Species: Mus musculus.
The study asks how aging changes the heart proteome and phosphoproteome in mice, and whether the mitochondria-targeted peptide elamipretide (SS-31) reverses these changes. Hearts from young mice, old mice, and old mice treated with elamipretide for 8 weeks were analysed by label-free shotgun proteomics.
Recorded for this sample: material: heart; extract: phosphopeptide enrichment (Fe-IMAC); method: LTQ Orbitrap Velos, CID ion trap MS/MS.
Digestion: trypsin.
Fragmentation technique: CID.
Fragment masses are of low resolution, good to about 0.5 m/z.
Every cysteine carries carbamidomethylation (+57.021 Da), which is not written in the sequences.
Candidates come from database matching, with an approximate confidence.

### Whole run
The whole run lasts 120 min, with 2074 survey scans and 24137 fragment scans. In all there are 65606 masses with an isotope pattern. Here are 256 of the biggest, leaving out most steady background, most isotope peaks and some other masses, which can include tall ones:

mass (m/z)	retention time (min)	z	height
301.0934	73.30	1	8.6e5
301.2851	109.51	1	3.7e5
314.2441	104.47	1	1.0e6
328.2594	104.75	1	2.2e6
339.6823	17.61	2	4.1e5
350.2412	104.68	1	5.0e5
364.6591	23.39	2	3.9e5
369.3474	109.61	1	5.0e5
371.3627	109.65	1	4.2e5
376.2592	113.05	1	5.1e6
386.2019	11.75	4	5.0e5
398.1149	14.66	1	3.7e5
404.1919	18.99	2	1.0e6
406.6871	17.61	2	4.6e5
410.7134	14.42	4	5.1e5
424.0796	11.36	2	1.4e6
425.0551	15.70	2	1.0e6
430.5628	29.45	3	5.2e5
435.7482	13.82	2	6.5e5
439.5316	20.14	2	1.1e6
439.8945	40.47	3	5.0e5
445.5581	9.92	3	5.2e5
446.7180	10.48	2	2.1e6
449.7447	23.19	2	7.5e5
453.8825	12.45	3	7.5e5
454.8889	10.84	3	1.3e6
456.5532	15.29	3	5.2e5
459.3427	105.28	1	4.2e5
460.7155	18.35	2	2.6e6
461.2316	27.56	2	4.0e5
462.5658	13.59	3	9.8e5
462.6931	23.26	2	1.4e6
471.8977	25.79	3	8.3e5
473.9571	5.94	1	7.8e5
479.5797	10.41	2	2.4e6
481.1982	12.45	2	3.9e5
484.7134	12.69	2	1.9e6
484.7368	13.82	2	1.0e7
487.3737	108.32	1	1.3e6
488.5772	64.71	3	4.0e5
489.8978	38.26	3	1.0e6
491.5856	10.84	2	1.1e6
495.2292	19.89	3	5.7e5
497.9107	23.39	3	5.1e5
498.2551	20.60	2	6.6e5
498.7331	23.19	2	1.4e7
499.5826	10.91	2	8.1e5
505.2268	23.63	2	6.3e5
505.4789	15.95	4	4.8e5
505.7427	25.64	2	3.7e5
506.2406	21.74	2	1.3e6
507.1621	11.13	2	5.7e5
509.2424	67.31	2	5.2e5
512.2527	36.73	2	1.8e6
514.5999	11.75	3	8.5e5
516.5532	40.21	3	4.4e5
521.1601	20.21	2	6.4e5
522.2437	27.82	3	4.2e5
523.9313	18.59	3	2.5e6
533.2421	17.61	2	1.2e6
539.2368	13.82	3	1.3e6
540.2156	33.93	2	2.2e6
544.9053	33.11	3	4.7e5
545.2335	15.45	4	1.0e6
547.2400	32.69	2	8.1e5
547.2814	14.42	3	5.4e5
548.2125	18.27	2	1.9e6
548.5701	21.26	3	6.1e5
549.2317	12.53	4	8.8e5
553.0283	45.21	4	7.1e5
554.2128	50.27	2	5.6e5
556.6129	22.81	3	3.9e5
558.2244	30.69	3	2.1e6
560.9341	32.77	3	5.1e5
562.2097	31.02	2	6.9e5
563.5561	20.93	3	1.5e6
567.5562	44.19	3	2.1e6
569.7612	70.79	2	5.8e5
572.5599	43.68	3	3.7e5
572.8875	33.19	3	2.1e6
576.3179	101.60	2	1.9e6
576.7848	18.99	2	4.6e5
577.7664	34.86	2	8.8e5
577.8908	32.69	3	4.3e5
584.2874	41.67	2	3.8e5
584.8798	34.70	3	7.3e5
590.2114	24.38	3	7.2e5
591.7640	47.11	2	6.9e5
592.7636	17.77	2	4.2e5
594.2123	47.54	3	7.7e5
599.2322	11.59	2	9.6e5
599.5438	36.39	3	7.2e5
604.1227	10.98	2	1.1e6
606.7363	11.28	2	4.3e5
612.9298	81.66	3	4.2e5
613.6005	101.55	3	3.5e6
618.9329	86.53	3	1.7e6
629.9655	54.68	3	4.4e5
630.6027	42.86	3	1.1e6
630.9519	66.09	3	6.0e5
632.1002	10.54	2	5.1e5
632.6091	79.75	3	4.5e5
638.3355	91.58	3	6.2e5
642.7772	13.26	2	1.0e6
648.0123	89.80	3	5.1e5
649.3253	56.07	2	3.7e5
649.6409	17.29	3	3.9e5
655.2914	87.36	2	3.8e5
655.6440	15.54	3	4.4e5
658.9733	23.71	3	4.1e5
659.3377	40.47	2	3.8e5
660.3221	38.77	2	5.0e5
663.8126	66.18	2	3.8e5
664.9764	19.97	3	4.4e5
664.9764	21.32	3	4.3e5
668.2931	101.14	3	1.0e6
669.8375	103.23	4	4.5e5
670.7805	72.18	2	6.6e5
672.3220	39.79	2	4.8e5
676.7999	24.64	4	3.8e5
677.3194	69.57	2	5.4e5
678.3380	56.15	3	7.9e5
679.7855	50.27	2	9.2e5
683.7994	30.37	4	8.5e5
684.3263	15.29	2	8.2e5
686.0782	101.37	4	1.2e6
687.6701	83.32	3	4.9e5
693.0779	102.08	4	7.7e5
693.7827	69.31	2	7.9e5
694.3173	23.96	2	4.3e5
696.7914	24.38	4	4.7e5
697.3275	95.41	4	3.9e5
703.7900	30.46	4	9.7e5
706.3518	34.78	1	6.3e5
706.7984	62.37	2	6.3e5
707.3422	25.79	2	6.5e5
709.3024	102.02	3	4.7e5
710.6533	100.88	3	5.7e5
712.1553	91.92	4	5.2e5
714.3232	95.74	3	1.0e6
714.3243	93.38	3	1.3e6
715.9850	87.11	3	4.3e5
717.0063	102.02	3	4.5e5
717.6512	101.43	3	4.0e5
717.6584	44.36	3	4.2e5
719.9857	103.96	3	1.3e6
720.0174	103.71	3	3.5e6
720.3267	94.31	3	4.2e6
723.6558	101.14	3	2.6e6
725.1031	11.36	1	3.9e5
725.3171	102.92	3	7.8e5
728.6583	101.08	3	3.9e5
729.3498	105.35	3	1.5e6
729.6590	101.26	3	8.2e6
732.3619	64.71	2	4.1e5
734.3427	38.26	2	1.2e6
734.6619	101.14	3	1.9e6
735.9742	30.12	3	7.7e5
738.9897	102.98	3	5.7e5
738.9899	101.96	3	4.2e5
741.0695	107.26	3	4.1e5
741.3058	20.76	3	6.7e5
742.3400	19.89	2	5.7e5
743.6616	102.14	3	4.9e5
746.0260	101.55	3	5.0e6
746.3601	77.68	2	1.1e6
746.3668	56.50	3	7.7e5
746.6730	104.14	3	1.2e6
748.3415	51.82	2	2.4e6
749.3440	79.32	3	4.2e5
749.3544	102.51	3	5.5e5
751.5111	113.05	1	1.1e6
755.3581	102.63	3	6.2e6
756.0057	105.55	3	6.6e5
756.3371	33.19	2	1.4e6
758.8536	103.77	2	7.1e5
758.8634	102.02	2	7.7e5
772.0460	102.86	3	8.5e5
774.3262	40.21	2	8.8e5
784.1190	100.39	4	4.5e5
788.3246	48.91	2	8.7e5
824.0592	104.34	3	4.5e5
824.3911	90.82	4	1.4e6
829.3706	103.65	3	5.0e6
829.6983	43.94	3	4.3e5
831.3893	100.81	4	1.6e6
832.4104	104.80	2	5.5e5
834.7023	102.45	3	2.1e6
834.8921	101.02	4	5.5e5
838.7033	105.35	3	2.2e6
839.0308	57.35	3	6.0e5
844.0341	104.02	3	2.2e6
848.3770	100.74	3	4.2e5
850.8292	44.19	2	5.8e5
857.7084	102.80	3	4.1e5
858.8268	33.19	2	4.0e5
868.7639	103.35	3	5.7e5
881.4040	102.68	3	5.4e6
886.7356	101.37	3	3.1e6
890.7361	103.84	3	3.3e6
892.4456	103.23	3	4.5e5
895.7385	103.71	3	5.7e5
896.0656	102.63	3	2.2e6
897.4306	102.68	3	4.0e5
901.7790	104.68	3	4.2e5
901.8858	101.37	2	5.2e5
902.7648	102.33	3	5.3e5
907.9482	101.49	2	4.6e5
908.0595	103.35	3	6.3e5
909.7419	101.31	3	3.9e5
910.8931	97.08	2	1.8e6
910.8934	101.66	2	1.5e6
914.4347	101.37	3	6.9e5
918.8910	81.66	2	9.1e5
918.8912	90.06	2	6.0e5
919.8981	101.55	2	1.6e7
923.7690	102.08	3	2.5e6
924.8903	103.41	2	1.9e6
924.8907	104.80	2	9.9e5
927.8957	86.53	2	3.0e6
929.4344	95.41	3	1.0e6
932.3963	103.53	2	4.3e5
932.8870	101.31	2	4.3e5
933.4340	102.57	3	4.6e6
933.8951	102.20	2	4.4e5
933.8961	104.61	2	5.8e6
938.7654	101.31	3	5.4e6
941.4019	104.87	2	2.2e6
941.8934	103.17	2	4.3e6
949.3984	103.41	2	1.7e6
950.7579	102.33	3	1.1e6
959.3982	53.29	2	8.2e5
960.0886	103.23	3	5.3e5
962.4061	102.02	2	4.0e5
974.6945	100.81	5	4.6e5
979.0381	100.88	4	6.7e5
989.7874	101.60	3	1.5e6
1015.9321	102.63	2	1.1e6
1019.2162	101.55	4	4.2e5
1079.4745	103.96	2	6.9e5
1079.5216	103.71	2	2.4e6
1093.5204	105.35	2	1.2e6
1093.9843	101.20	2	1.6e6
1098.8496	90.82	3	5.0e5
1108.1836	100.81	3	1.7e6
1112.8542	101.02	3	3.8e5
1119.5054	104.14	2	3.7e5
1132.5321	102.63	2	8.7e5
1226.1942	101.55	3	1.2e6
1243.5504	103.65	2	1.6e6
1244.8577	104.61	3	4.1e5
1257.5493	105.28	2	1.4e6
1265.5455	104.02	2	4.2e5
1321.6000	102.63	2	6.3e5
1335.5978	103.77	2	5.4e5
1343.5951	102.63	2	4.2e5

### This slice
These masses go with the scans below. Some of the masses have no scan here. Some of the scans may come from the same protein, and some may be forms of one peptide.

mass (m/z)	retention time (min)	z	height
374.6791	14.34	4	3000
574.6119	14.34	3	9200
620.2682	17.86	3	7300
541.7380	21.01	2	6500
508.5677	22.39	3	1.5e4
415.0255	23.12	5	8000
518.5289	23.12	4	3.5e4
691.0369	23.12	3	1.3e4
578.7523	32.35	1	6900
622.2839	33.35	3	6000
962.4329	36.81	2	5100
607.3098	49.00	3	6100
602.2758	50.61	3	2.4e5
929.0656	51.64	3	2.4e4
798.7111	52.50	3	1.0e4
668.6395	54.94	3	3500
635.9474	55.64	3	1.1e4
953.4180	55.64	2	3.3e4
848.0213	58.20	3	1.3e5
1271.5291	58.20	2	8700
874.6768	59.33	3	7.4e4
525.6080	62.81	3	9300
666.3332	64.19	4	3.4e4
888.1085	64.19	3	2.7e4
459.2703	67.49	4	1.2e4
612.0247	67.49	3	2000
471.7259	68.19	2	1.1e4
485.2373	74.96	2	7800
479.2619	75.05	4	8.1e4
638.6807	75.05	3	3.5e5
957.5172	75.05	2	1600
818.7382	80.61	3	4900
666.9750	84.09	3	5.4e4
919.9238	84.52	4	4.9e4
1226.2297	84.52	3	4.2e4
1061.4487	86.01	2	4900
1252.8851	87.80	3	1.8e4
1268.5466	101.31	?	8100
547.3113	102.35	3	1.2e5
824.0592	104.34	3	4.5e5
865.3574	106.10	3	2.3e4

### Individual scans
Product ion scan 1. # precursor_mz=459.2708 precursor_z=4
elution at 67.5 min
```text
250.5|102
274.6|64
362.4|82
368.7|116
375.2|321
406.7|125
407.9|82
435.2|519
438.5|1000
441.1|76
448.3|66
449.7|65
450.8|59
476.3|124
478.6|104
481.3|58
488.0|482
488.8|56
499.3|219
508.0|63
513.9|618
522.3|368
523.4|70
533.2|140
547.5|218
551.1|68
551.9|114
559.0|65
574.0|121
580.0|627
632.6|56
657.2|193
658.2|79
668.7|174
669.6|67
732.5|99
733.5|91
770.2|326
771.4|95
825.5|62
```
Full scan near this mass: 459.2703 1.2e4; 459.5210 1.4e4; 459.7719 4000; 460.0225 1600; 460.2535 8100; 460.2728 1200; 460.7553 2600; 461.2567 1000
Sequences that fit:
- PPTPEPLKVTFKPQVR - 0.99
Protein: Caveolae-associated protein 4 (Cavin4, A2AMM0)
Explained peaks:
250.5	y4 2+
375.2	b4-H2O
438.5	y11 3+ or y7 2+
488.0	y8 2+
499.3	y4
513.9	y13 3+
522.3	b5
523.4	b5 iso1
547.5	y14 3+
551.9	y9 2+
580.0	y15 3+
657.2	y11 2+
668.7	b12 2+
732.5	b7
770.2	y13 2+

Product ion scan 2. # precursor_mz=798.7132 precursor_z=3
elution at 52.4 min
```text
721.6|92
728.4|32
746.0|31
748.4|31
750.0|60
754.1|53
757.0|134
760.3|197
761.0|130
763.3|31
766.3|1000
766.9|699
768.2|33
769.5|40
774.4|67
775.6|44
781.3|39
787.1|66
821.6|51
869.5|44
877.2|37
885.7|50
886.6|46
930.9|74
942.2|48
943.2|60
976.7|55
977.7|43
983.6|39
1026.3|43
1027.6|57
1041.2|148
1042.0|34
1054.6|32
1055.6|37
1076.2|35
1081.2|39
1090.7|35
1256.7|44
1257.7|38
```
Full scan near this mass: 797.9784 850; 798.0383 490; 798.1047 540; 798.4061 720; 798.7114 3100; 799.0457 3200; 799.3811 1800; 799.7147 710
Sequences that fit: no reliable match

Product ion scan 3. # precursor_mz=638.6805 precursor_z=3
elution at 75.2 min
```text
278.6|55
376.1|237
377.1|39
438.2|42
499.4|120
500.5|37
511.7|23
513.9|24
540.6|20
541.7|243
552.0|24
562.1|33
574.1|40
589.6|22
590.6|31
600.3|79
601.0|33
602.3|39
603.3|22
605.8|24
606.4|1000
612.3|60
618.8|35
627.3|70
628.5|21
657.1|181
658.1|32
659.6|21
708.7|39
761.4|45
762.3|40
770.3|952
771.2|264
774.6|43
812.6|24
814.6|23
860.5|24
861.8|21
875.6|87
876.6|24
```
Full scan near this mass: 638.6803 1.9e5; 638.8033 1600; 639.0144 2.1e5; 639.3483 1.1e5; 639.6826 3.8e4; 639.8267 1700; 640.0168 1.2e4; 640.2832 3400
Relative to scan 1, the neutral mass is about 79.97 Da heavier. Recurring here: that scan's y4, y9 2+, y11 2+ and y13 2+. Moved by the same mass: that scan's b5 to 602.3.
Sequences that fit:
- PPT[+79.9663]PEPLKVTFKPQVR - 0.99
Protein: Caveolae-associated protein 4 (Cavin4, A2AMM0)
Explained peaks:
376.1	b3
377.1	b3 iso1
499.4	y4
500.5	y4 iso1
541.7	y14-H3PO4 3+ or b14-H2O 3+
552.0	y9 2+
602.3	b5
606.4	p-H3PO4 3+
627.3	y5
628.5	y5 iso1
657.1	y11 2+
659.6	b12-H3PO4 2+
770.3	y13 2+
774.6	y6
875.6	y7
876.6	y7 iso1

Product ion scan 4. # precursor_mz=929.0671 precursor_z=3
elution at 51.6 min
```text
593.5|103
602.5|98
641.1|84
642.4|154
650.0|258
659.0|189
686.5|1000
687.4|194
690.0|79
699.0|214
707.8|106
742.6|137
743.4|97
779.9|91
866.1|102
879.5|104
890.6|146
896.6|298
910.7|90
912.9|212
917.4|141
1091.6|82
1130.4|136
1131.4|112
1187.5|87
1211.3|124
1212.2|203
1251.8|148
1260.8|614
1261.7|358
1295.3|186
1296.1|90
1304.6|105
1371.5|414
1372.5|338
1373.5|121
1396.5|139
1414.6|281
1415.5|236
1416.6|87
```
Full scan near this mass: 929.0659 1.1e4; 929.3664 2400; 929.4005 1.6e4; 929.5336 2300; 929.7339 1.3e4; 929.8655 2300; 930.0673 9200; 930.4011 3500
Sequences that fit:
- SRTLSQSS[+79.9663]ESGTLPSGPPGHTM[+15.9949]EVSC - 0.20
- SRTLSQSSES[+79.9663]GTLPSGPPGHTM[+15.9949]EVSC - 0.15
- SRTLS[+79.9663]QSSESGTLPSGPPGHTM[+15.9949]EVSC - 0.15
- SRTLSQS[+79.9663]SESGTLPSGPPGHTM[+15.9949]EVSC - 0.15
- anything else - 0.35
Protein: Protein NDRG2 (Ndrg2, Q9QYG0), if the peptide is right
Explained peaks, taking the likeliest candidate:
602.5	b12-H3PO4 2+
641.1	y5
659.0	b13-H3PO4 2+
686.5	y13 2+
707.8	b13 2+ or b14-H3PO4 2+
879.5	y7
896.6	p-H3PO4 3+
1130.4	y10
1131.4	y10 iso1
1187.5	y11
1260.8	b24 2+
1295.3	b25-H2O 2+
1371.5	y13
1372.5	y13 iso1
1396.5	b13-H2O
1414.6	b13
1415.5	b13 iso1

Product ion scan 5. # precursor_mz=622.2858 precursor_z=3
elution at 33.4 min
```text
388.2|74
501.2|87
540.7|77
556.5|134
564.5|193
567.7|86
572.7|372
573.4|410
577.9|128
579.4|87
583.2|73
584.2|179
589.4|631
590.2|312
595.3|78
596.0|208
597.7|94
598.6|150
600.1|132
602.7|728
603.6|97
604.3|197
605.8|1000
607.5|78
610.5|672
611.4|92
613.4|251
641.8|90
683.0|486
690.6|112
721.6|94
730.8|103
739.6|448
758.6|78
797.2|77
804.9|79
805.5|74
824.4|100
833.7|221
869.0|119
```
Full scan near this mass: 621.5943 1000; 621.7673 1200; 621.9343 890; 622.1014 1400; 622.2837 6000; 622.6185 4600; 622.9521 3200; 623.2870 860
Sequences that fit:
- AGAGMITQHSSTAS[+79.9663]PVNR - 0.30
- AGAGMITQHSST[+79.9663]ASPVNR - 0.25
- AGAGMITQHSS[+79.9663]TASPVNR - 0.25
- AGAGMITQHS[+79.9663]STASPVNR - 0.15
Protein: SAFB-like transcription modulator (Sltm, Q8CH25)
Explained peaks, taking the likeliest candidate:
602.7	b7
603.6	b7 iso1
607.5	b13 2+
683.0	y12 2+
739.6	y13 2+ or b15 2+
797.2	b17-H3PO4 2+
833.7	y15 2+

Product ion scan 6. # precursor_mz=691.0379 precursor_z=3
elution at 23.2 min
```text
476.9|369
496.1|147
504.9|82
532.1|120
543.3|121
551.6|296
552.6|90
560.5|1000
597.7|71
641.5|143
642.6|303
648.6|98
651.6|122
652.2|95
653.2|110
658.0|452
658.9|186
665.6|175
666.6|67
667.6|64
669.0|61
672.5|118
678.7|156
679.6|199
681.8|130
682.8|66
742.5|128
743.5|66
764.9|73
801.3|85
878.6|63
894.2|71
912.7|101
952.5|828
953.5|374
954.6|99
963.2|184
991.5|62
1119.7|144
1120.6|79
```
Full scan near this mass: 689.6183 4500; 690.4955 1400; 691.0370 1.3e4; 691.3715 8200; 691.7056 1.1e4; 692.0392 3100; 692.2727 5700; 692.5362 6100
Sequences that fit:
- [+27.9949]-KKGQHAAEIQPLAQSHATK - 0.85
- anything else - 0.15
Protein: Myoglobin (Mb, P04247)
Explained peaks:
476.9	y9 2+
532.1	y10-H2O 2+
543.3	y5
551.6	b10-H2O 2+
560.5	b10 2+
597.7	y11 2+
642.6	b18 3+
665.6	b12 2+
742.5	y7
743.5	y7 iso1
764.9	b14 2+
801.3	y15 2+
878.6	b8
894.2	y17 2+
912.7	b17 2+
952.5	y9
953.5	y9 iso1
963.2	b18 2+
991.5	b9
1119.7	b10
1120.6	b10 iso1

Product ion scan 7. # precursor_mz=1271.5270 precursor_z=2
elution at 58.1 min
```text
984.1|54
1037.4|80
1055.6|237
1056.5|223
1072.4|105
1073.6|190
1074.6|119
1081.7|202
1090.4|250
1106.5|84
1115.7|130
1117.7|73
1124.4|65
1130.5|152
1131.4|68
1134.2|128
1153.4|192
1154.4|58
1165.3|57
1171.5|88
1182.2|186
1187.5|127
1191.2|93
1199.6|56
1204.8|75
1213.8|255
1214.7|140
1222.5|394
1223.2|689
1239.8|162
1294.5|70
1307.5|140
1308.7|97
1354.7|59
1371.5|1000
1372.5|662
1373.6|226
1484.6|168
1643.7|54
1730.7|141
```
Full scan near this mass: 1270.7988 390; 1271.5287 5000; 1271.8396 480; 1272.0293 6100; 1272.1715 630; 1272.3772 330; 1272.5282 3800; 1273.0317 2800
Sequences that fit:
- TLSQSSES[+79.9663]GTLPSGPPGHTM[+15.9949]EVSC - 0.30
- TLSQSS[+79.9663]ESGTLPSGPPGHTM[+15.9949]EVSC - 0.20
- TLSQS[+79.9663]SESGTLPSGPPGHTM[+15.9949]EVSC - 0.15
- TLS[+79.9663]QSSESGTLPSGPPGHTM[+15.9949]EVSC - 0.10
- anything else - 0.25
Protein: Protein NDRG2 (Ndrg2, Q9QYG0), if the peptide is right
Explained peaks, taking the likeliest candidate:
1073.6	b11-H3PO4
1074.6	b11-H3PO4 iso1
1115.7	y22-H3PO4 2+
1130.5	y10
1131.4	y10 iso1
1153.4	b11-H2O
1171.5	b11
1187.5	y11
1222.5	p-H3PO4 2+
1371.5	y13
1372.5	y13 iso1
1484.6	y14

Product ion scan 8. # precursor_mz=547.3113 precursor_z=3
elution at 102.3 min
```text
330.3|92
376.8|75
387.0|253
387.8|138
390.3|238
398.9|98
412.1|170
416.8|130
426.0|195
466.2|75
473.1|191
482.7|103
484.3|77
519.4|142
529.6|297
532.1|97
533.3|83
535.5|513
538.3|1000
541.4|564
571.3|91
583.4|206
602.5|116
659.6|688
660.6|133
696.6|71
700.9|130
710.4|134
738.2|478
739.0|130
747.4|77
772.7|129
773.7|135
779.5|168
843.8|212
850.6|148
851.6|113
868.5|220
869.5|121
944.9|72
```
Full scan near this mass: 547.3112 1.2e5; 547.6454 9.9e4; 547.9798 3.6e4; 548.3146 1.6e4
Sequences that fit:
- [+27.9949]-HGCTVLTALGTILKK - 0.85
- anything else - 0.15
Protein: Myoglobin (Mb, P04247)
Explained peaks:
387.0	y7 2+
390.3	b7-H2O 2+
426.0	b8-H2O 2+
466.2	b4-H2O
473.1	y9 2+
484.3	b4
529.6	y10 2+
541.4	p-H2O 3+
583.4	b5
602.5	y5
659.6	y6
660.6	y6 iso1
696.6	b6
738.2	y14 2+
747.4	b14 2+
772.7	y7
779.5	b7-H2O
843.8	y8
850.6	b8-H2O
868.5	b8
869.5	b8 iso1
944.9	y9

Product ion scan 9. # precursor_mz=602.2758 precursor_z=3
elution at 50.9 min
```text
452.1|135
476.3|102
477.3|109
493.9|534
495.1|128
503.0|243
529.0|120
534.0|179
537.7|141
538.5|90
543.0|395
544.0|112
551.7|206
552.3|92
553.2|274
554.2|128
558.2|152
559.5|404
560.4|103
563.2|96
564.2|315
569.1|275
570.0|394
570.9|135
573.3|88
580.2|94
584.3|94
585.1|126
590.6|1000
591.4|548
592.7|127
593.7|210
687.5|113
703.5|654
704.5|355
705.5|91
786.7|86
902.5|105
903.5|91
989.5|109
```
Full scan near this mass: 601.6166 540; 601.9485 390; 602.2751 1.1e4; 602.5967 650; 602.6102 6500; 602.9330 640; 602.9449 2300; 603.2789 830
Sequences that fit:
- KES[+79.9663]FDSQSLINNQSK - 0.60
- KESFDS[+79.9663]QSLINNQSK - 0.35
Protein: Sorbin and SH3 domain containing 2 (Sorbs2, D3Z0N2)
Explained peaks, taking the likeliest candidate:
452.1	b7 2+
476.3	y4
503.0	b9-H3PO4 2+
543.0	b9-H2O 2+
559.5	b10-H3PO4 2+
570.0	p-H3PO4 3+
590.6	y5
687.5	b5
703.5	y6
704.5	y6 iso1
786.7	b13 2+
902.5	b7
989.5	b8

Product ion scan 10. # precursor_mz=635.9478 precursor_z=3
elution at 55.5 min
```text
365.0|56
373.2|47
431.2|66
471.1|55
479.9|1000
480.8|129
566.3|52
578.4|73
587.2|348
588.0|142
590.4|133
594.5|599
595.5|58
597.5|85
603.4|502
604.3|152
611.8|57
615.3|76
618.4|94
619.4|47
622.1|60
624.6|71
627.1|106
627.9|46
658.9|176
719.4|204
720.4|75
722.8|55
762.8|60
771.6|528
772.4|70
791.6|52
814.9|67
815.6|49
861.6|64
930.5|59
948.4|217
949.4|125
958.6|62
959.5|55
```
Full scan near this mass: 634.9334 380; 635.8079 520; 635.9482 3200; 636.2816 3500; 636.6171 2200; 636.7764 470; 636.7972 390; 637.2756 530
Sequences that fit:
- GGYSPQEGGDPPT[+79.9663]PEPLK - 0.90
Protein: Caveolae-associated protein 4 (Cavin4, A2AMM0)
Explained peaks:
479.9	y8 2+
590.4	b6
594.5	y11 2+
603.4	p-H3PO4 3+
658.9	y12 2+
719.4	b7
720.4	b7 iso1
771.6	y14 2+
861.6	y7
930.5	b10-H2O
948.4	b10
949.4	b10 iso1
958.6	y8

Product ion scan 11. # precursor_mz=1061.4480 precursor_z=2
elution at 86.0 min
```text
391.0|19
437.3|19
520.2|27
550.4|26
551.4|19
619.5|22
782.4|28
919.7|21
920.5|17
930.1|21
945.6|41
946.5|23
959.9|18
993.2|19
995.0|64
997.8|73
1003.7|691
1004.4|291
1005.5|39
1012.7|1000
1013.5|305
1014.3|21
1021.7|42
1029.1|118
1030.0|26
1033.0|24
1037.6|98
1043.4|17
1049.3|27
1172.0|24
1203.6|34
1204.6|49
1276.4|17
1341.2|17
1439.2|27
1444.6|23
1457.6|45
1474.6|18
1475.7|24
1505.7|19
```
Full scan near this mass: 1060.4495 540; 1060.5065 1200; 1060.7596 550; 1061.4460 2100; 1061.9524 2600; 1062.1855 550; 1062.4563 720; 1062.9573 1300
Sequences that fit:
- PPIELS[+79.9663]SDEEYYVEESR - 0.50
- PPIELSS[+79.9663]DEEYYVEESR - 0.45
Protein: Caveolae-associated protein 4 (Cavin4, A2AMM0)
Explained peaks, taking the likeliest candidate:
437.3	b4
520.2	y4
550.4	b5
782.4	y6
919.7	b8
945.6	y7
946.5	y7 iso1
1004.4	y16-H2O 2+ or y16-NH3 2+
1012.7	p-H3PO4 2+
1203.6	y9
1474.6	y12-H3PO4
1475.7	a12

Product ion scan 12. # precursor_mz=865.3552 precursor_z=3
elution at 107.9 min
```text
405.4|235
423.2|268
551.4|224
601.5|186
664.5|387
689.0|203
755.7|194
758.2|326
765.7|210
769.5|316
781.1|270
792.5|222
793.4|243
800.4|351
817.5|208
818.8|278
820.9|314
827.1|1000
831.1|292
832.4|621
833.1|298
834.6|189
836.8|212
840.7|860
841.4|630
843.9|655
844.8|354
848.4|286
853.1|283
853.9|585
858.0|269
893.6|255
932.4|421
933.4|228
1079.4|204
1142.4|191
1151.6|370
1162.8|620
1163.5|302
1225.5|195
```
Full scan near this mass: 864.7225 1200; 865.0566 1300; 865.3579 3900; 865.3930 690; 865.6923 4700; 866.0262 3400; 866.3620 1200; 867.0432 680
Sequences that fit: no reliable match

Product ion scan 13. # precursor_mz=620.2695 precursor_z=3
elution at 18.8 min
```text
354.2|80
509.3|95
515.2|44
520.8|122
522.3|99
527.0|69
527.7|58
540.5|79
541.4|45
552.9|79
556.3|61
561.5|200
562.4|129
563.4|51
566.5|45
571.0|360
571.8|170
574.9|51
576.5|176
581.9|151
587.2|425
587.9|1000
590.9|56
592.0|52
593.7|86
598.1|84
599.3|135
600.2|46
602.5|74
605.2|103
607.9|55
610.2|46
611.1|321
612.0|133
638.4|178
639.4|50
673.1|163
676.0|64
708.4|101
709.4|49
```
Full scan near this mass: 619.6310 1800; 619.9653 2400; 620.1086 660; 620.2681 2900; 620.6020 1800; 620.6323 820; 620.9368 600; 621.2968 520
Sequences that fit:
- KRHS[+79.9663]GDFGADAQGAM[+15.9949]SK - 0.45
- KRHSGDFGADAQGAM[+15.9949]S[+79.9663]K - 0.15
- anything else - 0.40
Protein: Myoglobin (Mb, P04247), if the peptide is right
Explained peaks, taking the likeliest candidate:
509.3	y5
576.5	b10 2+
587.9	p-H3PO4 3+
676.0	b12 2+
708.4	y7
709.4	y7 iso1

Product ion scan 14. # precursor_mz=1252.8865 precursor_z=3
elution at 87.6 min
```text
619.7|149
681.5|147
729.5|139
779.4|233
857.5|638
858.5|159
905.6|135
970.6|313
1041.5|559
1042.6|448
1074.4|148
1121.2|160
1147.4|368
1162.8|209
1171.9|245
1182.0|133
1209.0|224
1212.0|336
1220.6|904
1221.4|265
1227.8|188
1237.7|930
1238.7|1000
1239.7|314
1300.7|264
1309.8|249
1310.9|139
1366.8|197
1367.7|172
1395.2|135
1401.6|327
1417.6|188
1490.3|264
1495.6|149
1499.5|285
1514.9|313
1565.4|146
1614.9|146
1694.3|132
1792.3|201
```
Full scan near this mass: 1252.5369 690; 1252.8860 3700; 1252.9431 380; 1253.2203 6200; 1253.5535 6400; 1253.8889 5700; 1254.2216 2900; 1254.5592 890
Sequences that fit:
- RGNNS[+79.9663]AVGS[+79.9663]NADLTIEEDEEEEPVALQQAQQVR - 0.55
- RGNNS[+79.9663]AVGSNADLT[+79.9663]IEEDEEEEPVALQQAQQVR - 0.25
- RGNNSAVGS[+79.9663]NADLT[+79.9663]IEEDEEEEPVALQQAQQVR - 0.05
Protein: Caveolae-associated protein 2 (Cavin2, Q63918)
Explained peaks, taking the likeliest candidate:
619.7	y11 2+
729.5	y6
779.4	b7
857.5	y7
858.5	y7 iso1
970.6	y8
1041.5	y9
1042.6	y9 iso1
1147.4	b21-H3PO4 2+
1220.6	p-H3PO4 3+
1227.8	y21 2+
1237.7	y11
1309.8	b24-H3PO4 2+
1366.8	y12
1367.7	y12 iso1
1401.6	b26-H3PO4 2+
1514.9	b27 2+
1565.4	b29-H3PO4 2+

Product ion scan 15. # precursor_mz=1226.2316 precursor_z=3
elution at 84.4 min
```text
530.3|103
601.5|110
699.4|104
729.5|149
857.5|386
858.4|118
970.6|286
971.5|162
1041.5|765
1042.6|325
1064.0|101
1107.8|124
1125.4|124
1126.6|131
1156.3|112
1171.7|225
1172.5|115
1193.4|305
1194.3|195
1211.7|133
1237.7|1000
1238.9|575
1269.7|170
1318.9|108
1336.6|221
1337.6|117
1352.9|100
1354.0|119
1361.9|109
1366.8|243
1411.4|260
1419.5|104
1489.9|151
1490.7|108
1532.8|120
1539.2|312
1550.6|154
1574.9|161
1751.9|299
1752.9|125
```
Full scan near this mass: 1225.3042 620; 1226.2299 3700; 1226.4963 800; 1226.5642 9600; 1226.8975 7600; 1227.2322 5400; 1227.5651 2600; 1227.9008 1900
Sequences that fit:
- RGNNSAVGS[+79.9663]NADLTIEEDEEEEPVALQQAQQVR - 0.85
- RGNNS[+79.9663]AVGSNADLTIEEDEEEEPVALQQAQQVR - 0.10
Protein: Caveolae-associated protein 2 (Cavin2, Q63918)
Explained peaks, taking the likeliest candidate:
530.3	y4
601.5	y5
699.4	b7
729.5	y6
857.5	y7
858.4	y7 iso1
970.6	y8
971.5	y8 iso1
1041.5	y9
1042.6	y9 iso1
1064.0	y18 2+
1125.4	b12-H3PO4
1156.3	b21 2+
1193.4	p-H3PO4 3+
1211.7	b22-H2O 2+
1237.7	y11
1238.9	y11 iso1
1318.9	b24 2+
1336.6	b13
1337.6	b13 iso1
1354.0	b25 2+
1361.9	b26-H3PO4 2+
1366.8	y12
1419.5	b14-H2O
1489.9	y26 2+ or b28-H3PO4 2+
1532.8	b15-H2O
1550.6	b15
1574.9	y28 2+
1751.9	b32 2+ or y32-H2O 2+

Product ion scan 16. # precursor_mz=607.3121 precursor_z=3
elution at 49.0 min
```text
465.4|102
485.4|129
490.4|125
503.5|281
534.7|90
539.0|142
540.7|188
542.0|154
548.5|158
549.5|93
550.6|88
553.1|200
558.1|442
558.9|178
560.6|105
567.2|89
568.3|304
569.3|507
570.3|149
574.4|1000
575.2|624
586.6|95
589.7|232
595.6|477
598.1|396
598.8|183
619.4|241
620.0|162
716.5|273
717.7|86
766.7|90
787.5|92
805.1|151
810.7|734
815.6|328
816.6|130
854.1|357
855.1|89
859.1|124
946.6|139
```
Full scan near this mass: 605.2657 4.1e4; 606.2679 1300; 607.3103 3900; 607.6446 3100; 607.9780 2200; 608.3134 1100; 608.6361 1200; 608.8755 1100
Sequences that fit:
- ISSKS[+79.9663]PGHMVILNQTK - 0.90
Protein: SAFB-like transcription modulator (Sltm, Q8CH25)
Explained peaks:
485.4	b5-H3PO4
490.4	y4
503.5	b9 2+
553.1	b10 2+
560.6	b11-H3PO4 2+
574.4	p-H3PO4 3+
619.4	y11 2+
716.5	y6
717.7	y6 iso1
810.7	y14 2+
815.6	y7
816.6	y7 iso1
854.1	y15 2+
946.6	y8

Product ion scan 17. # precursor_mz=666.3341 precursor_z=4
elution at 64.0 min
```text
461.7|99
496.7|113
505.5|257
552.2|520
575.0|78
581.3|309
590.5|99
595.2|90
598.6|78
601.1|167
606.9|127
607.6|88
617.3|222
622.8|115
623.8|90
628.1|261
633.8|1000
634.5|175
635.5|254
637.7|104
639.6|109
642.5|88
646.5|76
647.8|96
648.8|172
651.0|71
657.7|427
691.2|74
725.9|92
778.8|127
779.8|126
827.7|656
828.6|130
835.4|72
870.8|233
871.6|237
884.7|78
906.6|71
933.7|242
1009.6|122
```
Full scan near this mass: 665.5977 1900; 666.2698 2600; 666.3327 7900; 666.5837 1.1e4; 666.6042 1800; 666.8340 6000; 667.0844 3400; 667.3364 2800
Sequences that fit:
- AADRLPNLASPSAEGPPRPS[+79.9663]PGTAPR - 0.80
- AADRLPNLASPSAEGPPRPSPGT[+79.9663]APR - 0.05
Protein: Target of Myb1 membrane trafficking protein (Tom1, O88746)
Explained peaks, taking the likeliest candidate:
461.7	b9 2+
505.5	b10 2+
552.2	y16 3+
581.3	y17 3+ or y6-NH3
606.9	y11 2+
633.8	b19 3+
635.5	y12 2+
651.0	y13-H3PO4 2+
725.9	b15 2+
778.8	y15 2+ or y16-H3PO4 2+
827.7	y16 2+
870.8	y17 2+
906.6	y18 2+
1009.6	b10

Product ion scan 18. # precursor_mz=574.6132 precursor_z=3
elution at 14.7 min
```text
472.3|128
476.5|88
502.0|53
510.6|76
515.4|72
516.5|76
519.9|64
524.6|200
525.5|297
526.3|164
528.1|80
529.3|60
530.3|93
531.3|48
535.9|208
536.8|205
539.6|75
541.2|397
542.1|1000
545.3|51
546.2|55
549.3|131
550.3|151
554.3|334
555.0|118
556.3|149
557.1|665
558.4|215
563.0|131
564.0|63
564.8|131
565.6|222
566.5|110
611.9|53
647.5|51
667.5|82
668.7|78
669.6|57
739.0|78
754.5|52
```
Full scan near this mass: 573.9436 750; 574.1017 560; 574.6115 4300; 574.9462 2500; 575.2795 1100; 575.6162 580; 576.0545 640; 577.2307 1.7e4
Sequences that fit:
- KKEPAISSQNS[+79.9663]PEAR - 0.75
- KKEPAISS[+79.9663]QNSPEAR - 0.10
- KKEPAIS[+79.9663]SQNSPEAR - 0.05
Protein: Transcription elongation factor A protein 1 (Tcea1, P10711)
Explained peaks, taking the likeliest candidate:
472.3	y4
541.2	y5-H3PO4
542.1	p-H3PO4 3+
554.3	b5
667.5	b6
739.0	b13 2+
754.5	b7

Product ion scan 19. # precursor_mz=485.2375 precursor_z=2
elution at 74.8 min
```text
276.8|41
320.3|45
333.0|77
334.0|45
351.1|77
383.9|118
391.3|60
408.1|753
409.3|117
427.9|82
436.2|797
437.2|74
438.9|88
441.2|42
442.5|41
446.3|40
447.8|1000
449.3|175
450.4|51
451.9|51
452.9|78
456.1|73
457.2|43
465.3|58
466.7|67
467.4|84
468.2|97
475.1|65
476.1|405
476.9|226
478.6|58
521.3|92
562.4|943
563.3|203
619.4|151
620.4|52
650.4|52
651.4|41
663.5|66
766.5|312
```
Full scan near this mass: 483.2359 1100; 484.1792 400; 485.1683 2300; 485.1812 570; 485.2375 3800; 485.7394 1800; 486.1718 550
Sequences that fit:
- [+27.9949]-YKELGFQG - 0.90
Protein: Myoglobin (Mb, P04247)
Explained peaks:
320.3	b2
351.1	y3
383.9	b6 2+
391.3	y4-NH3
408.1	y4
409.3	y4 iso1
447.8	b7 2+
449.3	b3
450.4	b3 iso1
476.1	p-H2O 2+
521.3	y5
562.4	b4
563.3	b4 iso1
619.4	b5
620.4	b5 iso1
650.4	y6
766.5	b6

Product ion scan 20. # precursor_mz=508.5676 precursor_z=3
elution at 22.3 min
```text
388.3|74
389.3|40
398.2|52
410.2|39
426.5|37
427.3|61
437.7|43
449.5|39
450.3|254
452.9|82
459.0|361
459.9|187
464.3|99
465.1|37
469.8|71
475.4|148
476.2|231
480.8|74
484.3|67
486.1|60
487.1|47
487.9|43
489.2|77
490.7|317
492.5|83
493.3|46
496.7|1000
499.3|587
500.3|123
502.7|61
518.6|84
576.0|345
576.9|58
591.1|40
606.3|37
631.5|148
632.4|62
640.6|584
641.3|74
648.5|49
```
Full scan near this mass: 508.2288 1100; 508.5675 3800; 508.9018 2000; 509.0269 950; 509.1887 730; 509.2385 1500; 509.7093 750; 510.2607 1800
Sequences that fit:
- [+27.9949]-SEEDMKGSEDLKK - 0.85
- anything else - 0.15
Protein: Myoglobin (Mb, P04247)
Explained peaks:
388.3	y3
452.9	y8 2+
489.2	b4
518.6	y9 2+
576.0	y10 2+
631.5	y11-H2O 2+
640.6	y11 2+

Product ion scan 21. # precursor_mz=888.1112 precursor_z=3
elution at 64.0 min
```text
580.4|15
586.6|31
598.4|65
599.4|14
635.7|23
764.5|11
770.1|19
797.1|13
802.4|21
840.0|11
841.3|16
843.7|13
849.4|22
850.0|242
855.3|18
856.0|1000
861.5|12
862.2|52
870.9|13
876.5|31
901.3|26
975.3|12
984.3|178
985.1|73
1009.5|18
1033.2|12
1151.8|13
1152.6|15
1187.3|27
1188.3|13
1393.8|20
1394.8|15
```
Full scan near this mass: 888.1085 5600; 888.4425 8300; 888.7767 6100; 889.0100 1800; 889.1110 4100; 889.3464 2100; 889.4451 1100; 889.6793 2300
Sequences that fit:
- AADRLPNLASPSAEGPPRPS[+79.9663]PGTAPR - 0.60
- anything else - 0.40
Protein: Target of Myb1 membrane trafficking protein (Tom1, O88746), if the peptide is right
Explained peaks:
586.6	y12-H3PO4 2+
598.4	y6
599.4	y6 iso1
802.4	y23 3+
901.3	b18 2+
984.3	b20-H3PO4 2+
1187.3	b24-H2O 2+
1393.8	b14
1394.8	b14 iso1

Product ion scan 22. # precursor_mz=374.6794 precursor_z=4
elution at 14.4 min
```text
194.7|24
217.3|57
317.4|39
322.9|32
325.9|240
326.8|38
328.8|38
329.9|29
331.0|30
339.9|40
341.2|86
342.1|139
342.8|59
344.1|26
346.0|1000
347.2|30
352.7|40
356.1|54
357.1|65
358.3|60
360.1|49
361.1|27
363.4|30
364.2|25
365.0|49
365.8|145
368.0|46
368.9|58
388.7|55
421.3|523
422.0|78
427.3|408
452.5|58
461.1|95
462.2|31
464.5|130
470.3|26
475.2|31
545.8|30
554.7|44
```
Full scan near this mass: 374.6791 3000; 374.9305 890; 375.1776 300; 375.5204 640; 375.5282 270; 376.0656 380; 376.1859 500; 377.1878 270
Sequences that fit:
- SEEDMKGSEDLKK - 0.98
Protein: Myoglobin (Mb, P04247)
Explained peaks:
346.0	y9 3+ or b3
427.3	y11 3+
461.1	b4
462.2	b4 iso1
464.5	y12-H2O 3+

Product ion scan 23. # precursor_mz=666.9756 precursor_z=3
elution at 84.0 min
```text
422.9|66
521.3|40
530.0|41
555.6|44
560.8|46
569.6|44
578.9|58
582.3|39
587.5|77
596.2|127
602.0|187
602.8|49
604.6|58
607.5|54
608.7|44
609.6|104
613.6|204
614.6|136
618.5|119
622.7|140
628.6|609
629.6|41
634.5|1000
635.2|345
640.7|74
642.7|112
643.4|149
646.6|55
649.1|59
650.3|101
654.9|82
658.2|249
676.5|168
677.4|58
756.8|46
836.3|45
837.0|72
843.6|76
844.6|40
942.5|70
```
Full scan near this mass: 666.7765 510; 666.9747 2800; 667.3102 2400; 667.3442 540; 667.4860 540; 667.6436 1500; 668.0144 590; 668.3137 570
Sequences that fit:
- AS[+79.9663]SGKSSPFKVS[+79.9663]PLSFGR - 0.30
- ASS[+79.9663]GKSSPFKVS[+79.9663]PLSFGR - 0.25
- ASSGKSS[+79.9663]PFKVS[+79.9663]PLSFGR - 0.15
- ASSGKS[+79.9663]SPFKVS[+79.9663]PLSFGR - 0.10
- anything else - 0.20
Protein: Caveolae-associated protein 2 (Cavin2, Q63918)
Explained peaks, taking the likeliest candidate:
578.9	b11 2+
587.5	b7-H3PO4
609.6	y10 2+
613.6	b12-H3PO4 2+
634.5	p-H3PO4 3+
643.4	y17 3+
658.2	y11 2+
676.5	y6
677.4	y6 iso1
843.6	y7
942.5	y8

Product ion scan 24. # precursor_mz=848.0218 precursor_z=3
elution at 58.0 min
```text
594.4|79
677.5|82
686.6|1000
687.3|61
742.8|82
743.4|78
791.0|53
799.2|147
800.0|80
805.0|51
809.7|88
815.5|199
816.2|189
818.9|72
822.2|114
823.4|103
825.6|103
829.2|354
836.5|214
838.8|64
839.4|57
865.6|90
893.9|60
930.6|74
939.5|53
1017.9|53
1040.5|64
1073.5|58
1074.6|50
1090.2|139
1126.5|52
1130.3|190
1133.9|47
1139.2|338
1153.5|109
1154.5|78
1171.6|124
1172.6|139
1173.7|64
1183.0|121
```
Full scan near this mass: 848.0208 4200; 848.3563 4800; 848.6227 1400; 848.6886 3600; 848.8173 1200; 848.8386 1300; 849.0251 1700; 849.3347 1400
Sequences that fit:
- TLS[+79.9663]QSSESGTLPSGPPGHTM[+15.9949]EVSC - 0.25
- TLSQS[+79.9663]SESGTLPSGPPGHTM[+15.9949]EVSC - 0.25
- TLSQSS[+79.9663]ESGTLPSGPPGHTM[+15.9949]EVSC - 0.20
- TLSQSSES[+79.9663]GTLPSGPPGHTM[+15.9949]EVSC - 0.10
- anything else - 0.20
Protein: Protein NDRG2 (Ndrg2, Q9QYG0), if the peptide is right
Explained peaks, taking the likeliest candidate:
594.4	y11 2+
677.5	y13-H2O 2+
686.6	y13 2+
742.8	y14 2+
815.5	p-H3PO4 3+
822.2	y16 2+
865.6	y17 2+
939.5	b9-H2O
1073.5	b11-H3PO4
1074.6	b11-H3PO4 iso1
1130.3	y10 or b22-H2O 2+
1133.9	b23-H3PO4 2+
1139.2	b22 2+
1153.5	b11-H2O
1171.6	b11

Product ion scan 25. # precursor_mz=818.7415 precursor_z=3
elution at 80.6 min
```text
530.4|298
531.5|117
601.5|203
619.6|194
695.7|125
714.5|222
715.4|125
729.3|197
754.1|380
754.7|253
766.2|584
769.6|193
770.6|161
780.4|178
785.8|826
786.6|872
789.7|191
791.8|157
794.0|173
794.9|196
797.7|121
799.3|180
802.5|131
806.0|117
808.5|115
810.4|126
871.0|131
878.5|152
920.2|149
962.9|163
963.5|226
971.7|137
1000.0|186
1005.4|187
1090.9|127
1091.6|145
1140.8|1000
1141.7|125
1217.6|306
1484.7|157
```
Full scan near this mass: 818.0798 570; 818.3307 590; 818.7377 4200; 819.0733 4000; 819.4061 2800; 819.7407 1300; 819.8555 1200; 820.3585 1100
Compared with scan 15, the neutral mass is about 1222.47 Da lighter. The peaks in common include that scan's y4, y5 and y6.
Sequences that fit:
- LTIEEDEEEEPVALQQAQQVR - 0.90
Protein: Caveolae-associated protein 2 (Cavin2, Q63918)
Explained peaks:
530.4	y4
531.5	y4 iso1
601.5	y5
619.6	y11 2+
729.3	y6
799.3	b14 2+
802.5	a7
962.9	b17 2+
1140.8	y10 or b20 2+
1217.6	b10
1484.7	b13

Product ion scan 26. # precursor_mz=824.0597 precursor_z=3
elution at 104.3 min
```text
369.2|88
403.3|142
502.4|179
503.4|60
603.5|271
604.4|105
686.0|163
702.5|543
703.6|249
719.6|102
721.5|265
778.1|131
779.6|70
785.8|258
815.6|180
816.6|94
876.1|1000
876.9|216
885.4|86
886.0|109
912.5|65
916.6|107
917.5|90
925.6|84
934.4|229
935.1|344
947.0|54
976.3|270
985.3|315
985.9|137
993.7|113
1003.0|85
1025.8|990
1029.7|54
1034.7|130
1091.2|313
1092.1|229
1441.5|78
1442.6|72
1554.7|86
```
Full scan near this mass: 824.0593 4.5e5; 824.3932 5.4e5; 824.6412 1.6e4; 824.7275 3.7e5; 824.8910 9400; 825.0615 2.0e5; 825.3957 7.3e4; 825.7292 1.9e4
Sequences that fit:
- LSSVT[+79.9663]EDEDQDAALTIVTVLDR - 0.40
- LS[+79.9663]SVTEDEDQDAALTIVTVLDR - 0.30
- LSS[+79.9663]VTEDEDQDAALTIVTVLDR - 0.20
Protein: Caveolae-associated protein 4 (Cavin4, A2AMM0)
Explained peaks, taking the likeliest candidate:
369.2	b4-H2O
403.3	y3
502.4	y4
503.4	y4 iso1
603.5	y5
604.4	y5 iso1
686.0	b12 2+
702.5	y6
703.6	y6 iso1
721.5	b13 2+
778.1	b14 2+
779.6	b15-H3PO4 2+
815.6	y7
816.6	y7 iso1
876.1	b16-H2O 2+
885.4	b16 2+ or b17-H3PO4 2+
916.6	y8
925.6	b17-H2O 2+
934.4	b17 2+
985.3	b18 2+
985.9	b19-H3PO4 2+
993.7	y18-H3PO4 2+
1025.8	b19-H2O 2+
1029.7	y9
1034.7	b19 2+
1091.2	b20 2+
1441.5	b13
1442.6	b13 iso1
1554.7	b14

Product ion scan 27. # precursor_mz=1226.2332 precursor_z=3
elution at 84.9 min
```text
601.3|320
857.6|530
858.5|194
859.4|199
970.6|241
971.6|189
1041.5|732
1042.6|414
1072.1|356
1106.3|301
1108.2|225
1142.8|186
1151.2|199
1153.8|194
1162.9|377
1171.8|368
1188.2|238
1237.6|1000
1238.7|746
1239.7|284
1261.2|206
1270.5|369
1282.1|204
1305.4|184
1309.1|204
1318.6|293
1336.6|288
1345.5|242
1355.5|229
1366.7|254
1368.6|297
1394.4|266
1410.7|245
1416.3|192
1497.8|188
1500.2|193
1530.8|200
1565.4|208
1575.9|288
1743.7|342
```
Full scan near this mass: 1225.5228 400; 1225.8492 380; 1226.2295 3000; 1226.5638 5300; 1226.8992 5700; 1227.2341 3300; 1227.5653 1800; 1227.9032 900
Sequences that fit:
- RGNNS[+79.9663]AVGSNADLTIEEDEEEEPVALQQAQQVR - 0.40
- RGNNSAVGS[+79.9663]NADLTIEEDEEEEPVALQQAQQVR - 0.40
- RGNNSAVGSNADLT[+79.9663]IEEDEEEEPVALQQAQQVR - 0.05
Protein: Caveolae-associated protein 2 (Cavin2, Q63918)
Explained peaks, taking the likeliest candidate:
601.3	y5
857.6	y7
858.5	y7 iso1
970.6	y8
971.6	y8 iso1
1041.5	y9
1042.6	y9 iso1
1108.2	b11
1237.6	y11
1238.7	y11 iso1
1305.4	b25-H3PO4 2+
1318.6	b24 2+ or b13-H2O
1336.6	b13
1345.5	b25-NH3 2+ or b25-H2O 2+
1366.7	y12
1410.7	b26 2+
1565.4	b29-H2O 2+

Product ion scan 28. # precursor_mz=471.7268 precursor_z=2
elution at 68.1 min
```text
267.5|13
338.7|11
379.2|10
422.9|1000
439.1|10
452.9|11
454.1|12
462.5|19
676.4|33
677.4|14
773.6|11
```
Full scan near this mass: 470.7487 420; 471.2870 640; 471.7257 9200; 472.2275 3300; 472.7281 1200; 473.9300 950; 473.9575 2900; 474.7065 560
Sequences that fit: unassigned

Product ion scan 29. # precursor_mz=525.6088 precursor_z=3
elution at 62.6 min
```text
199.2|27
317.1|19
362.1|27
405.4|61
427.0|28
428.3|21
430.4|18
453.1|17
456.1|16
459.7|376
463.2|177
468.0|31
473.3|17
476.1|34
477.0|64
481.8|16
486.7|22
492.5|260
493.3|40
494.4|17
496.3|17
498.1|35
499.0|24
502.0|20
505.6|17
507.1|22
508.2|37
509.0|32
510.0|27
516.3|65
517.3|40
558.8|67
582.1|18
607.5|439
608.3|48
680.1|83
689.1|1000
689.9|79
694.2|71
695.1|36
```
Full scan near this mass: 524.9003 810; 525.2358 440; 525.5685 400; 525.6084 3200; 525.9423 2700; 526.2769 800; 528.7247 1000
Sequences that fit:
- VVYPPDS[+79.9663]PVPLRR - 0.90
Protein: Paxillin (Pxn, A0A1D5RMM8)
Explained peaks:
199.2	b2
362.1	b3
459.7	y11 3+ or b8-H2O 2+
607.5	y10 2+
680.1	y11-H2O 2+
689.1	y11 2+

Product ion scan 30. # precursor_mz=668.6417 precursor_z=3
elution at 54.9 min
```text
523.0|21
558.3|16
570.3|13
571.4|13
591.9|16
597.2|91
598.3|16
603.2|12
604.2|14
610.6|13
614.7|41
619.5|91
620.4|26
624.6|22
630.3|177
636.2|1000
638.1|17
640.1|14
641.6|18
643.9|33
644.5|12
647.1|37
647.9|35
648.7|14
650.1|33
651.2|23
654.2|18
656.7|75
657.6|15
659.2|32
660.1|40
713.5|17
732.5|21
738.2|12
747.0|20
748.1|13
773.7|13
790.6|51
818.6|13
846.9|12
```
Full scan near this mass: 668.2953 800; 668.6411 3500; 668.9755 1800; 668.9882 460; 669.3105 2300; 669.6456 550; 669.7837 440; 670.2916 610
Sequences that fit:
- S[+79.9663]SGLSTPVAPS[+79.9663]AGHLAHVR - 0.30
- S[+79.9663]SGLST[+79.9663]PVAPSAGHLAHVR - 0.25
- SS[+79.9663]GLST[+79.9663]PVAPSAGHLAHVR - 0.10
- SS[+79.9663]GLSTPVAPS[+79.9663]AGHLAHVR - 0.10
- anything else - 0.25
Protein: KN motif and ankyrin repeat domain-containing protein 2 (Kank2, Q8BX02), if the peptide is right
Explained peaks, taking the likeliest candidate:
636.2	p-H3PO4 3+
732.5	y6
747.0	y14 2+
790.6	y15 2+

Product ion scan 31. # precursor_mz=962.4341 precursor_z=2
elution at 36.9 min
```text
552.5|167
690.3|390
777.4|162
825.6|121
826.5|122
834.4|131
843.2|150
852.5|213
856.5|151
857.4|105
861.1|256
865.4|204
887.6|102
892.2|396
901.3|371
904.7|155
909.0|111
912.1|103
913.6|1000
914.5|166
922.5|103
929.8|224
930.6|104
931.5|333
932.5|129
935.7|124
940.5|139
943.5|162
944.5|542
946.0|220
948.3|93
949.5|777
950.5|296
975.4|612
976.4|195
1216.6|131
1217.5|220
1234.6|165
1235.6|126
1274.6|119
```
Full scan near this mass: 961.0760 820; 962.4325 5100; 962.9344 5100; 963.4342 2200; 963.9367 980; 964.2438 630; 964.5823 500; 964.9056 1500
Sequences that fit:
- KPASVS[+79.9663]PTTPTSPTEGEAS - 0.70
- KPAS[+79.9663]VSPTTPTSPTEGEAS - 0.20
- anything else - 0.10
Protein: Cytoplasmic dynein 1 light intermediate chain 1 (Dync1li1, Q8R1Q8)
Explained peaks, taking the likeliest candidate:
552.5	b6-H3PO4
690.3	y7
777.4	y8
825.6	b17-H3PO4 2+
861.1	b18-H3PO4 2+
913.6	p-H3PO4 2+
931.5	b9-H2O
949.5	b9
950.5	b9 iso1
975.4	y10
976.4	y10 iso1
1216.6	b12-H2O
1217.5	b12-NH3
1234.6	b12
1235.6	b12 iso1
1274.6	y13

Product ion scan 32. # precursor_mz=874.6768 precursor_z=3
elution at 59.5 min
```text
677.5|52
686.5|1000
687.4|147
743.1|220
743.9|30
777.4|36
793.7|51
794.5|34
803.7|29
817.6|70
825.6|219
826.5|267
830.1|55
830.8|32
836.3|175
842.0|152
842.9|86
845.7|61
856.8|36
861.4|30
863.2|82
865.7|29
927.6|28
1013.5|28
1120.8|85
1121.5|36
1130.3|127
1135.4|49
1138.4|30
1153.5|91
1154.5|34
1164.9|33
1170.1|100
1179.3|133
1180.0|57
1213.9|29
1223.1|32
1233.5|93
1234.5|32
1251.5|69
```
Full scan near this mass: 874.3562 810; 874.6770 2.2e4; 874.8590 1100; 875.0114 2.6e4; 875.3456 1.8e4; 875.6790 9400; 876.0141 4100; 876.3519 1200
Sequences that fit:
- TLS[+79.9663]QSS[+79.9663]ESGTLPSGPPGHTM[+15.9949]EVSC - 0.15
- TLSQS[+79.9663]S[+79.9663]ESGTLPSGPPGHTM[+15.9949]EVSC - 0.15
- TLSQS[+79.9663]SES[+79.9663]GTLPSGPPGHTM[+15.9949]EVSC - 0.15
- TLS[+79.9663]QSSES[+79.9663]GTLPSGPPGHTM[+15.9949]EVSC - 0.15
- anything else - 0.40
Protein: Protein NDRG2 (Ndrg2, Q9QYG0), if the peptide is right
Explained peaks, taking the likeliest candidate:
686.5	y13 2+
743.1	y14 2+
842.0	p-H3PO4 3+
861.4	y7-H2O
1013.5	y19 2+
1120.8	y21 2+ or b21-H2O 2+
1130.3	y10
1138.4	b10
1153.5	b11-H3PO4
1154.5	b11-H3PO4 iso1
1170.1	b22-H2O 2+
1179.3	b22 2+
1233.5	b11-H2O
1251.5	b11

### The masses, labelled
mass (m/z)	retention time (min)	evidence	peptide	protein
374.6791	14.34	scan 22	SEEDMKGSEDLKK	Mb
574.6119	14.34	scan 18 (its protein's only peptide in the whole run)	KKEPAISSQNS[+79.9663]PEAR (site uncertain)	Tcea1 (rests on one peptide)
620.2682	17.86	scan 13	KRHS[+79.9663]GDFGADAQGAM[+15.9949]SK (only a guess)	Mb, if the peptide is right
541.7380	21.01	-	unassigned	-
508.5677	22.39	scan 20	[+27.9949]-SEEDMKGSEDLKK	Mb
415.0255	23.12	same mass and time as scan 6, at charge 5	[+27.9949]-KKGQHAAEIQPLAQSHATK	Mb
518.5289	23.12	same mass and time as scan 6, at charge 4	[+27.9949]-KKGQHAAEIQPLAQSHATK	Mb
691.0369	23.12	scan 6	[+27.9949]-KKGQHAAEIQPLAQSHATK	Mb
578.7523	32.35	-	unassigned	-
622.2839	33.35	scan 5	AGAGMITQHSSTAS[+79.9663]PVNR (site uncertain)	Sltm
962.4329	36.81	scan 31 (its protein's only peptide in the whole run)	KPASVS[+79.9663]PTTPTSPTEGEAS (site uncertain)	Dync1li1 (rests on one peptide)
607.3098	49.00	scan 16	ISSKS[+79.9663]PGHMVILNQTK	Sltm
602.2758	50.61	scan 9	KES[+79.9663]FDSQSLINNQSK (site uncertain)	Sorbs2
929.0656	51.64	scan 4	SRTLSQSS[+79.9663]ESGTLPSGPPGHTM[+15.9949]EVSC (only a guess)	Ndrg2, if the peptide is right
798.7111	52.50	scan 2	unassigned	-
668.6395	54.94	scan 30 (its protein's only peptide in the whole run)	S[+79.9663]SGLSTPVAPS[+79.9663]AGHLAHVR (only a guess)	Kank2, if the peptide is right (rests on one peptide)
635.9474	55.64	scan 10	GGYSPQEGGDPPT[+79.9663]PEPLK	Cavin4
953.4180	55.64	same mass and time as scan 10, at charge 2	GGYSPQEGGDPPT[+79.9663]PEPLK	Cavin4
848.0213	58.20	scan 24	TLS[+79.9663]QSSESGTLPSGPPGHTM[+15.9949]EVSC (only a guess)	Ndrg2, if the peptide is right
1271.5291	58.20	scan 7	TLSQSSES[+79.9663]GTLPSGPPGHTM[+15.9949]EVSC (only a guess)	Ndrg2, if the peptide is right
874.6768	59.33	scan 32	TLS[+79.9663]QSS[+79.9663]ESGTLPSGPPGHTM[+15.9949]EVSC (only a guess)	Ndrg2, if the peptide is right
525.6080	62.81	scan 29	VVYPPDS[+79.9663]PVPLRR	Pxn
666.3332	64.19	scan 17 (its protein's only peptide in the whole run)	AADRLPNLASPSAEGPPRPS[+79.9663]PGTAPR (site uncertain)	Tom1 (rests on one peptide)
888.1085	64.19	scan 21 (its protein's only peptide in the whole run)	AADRLPNLASPSAEGPPRPS[+79.9663]PGTAPR (uncertain)	Tom1, if the peptide is right (rests on one peptide)
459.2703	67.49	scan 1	PPTPEPLKVTFKPQVR	Cavin4
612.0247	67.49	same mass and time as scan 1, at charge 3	PPTPEPLKVTFKPQVR	Cavin4
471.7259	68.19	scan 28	unassigned	-
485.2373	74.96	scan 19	[+27.9949]-YKELGFQG	Mb
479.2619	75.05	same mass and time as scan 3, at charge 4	PPT[+79.9663]PEPLKVTFKPQVR	Cavin4
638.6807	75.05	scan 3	PPT[+79.9663]PEPLKVTFKPQVR	Cavin4
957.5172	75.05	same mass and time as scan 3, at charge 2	PPT[+79.9663]PEPLKVTFKPQVR	Cavin4
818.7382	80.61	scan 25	LTIEEDEEEEPVALQQAQQVR	Cavin2
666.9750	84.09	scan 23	AS[+79.9663]SGKSSPFKVS[+79.9663]PLSFGR (site uncertain)	Cavin2
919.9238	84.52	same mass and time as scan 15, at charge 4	RGNNSAVGS[+79.9663]NADLTIEEDEEEEPVALQQAQQVR (site uncertain)	Cavin2
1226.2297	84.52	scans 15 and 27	RGNNSAVGS[+79.9663]NADLTIEEDEEEEPVALQQAQQVR (site uncertain)	Cavin2
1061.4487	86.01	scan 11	PPIELS[+79.9663]SDEEYYVEESR (site uncertain)	Cavin4
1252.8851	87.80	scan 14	RGNNS[+79.9663]AVGS[+79.9663]NADLTIEEDEEEEPVALQQAQQVR (site uncertain)	Cavin2
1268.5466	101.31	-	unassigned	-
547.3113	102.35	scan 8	[+27.9949]-HGCTVLTALGTILKK	Mb
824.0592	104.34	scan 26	LSSVT[+79.9663]EDEDQDAALTIVTVLDR (site uncertain)	Cavin4
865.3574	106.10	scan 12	unassigned	-

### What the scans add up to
- Scans 1, 3, 10, 11 and 26: 4 peptides of Caveolae-associated protein 4 (Cavin4, A2AMM0). These scans cover residues 18-39, 166-182 and 322-347 of its 362 residues.
- Scans 5 and 16: 2 peptides of SAFB-like transcription modulator (Sltm, Q8CH25). These scans cover residues 548-563 and 986-1003 of its 1031 residues.
- Scans 6, 8, 19, 20 and 22: 4 peptides of Myoglobin (Mb, P04247). These scans cover residues 52-97 and 147-154 of its 154 residues. Scan 13 may belong here too.
- Scans 14, 15, 23, 25 and 27: 3 peptides of Caveolae-associated protein 2 (Cavin2, Q63918). These scans cover residues 282-299 and 355-387 of its 418 residues.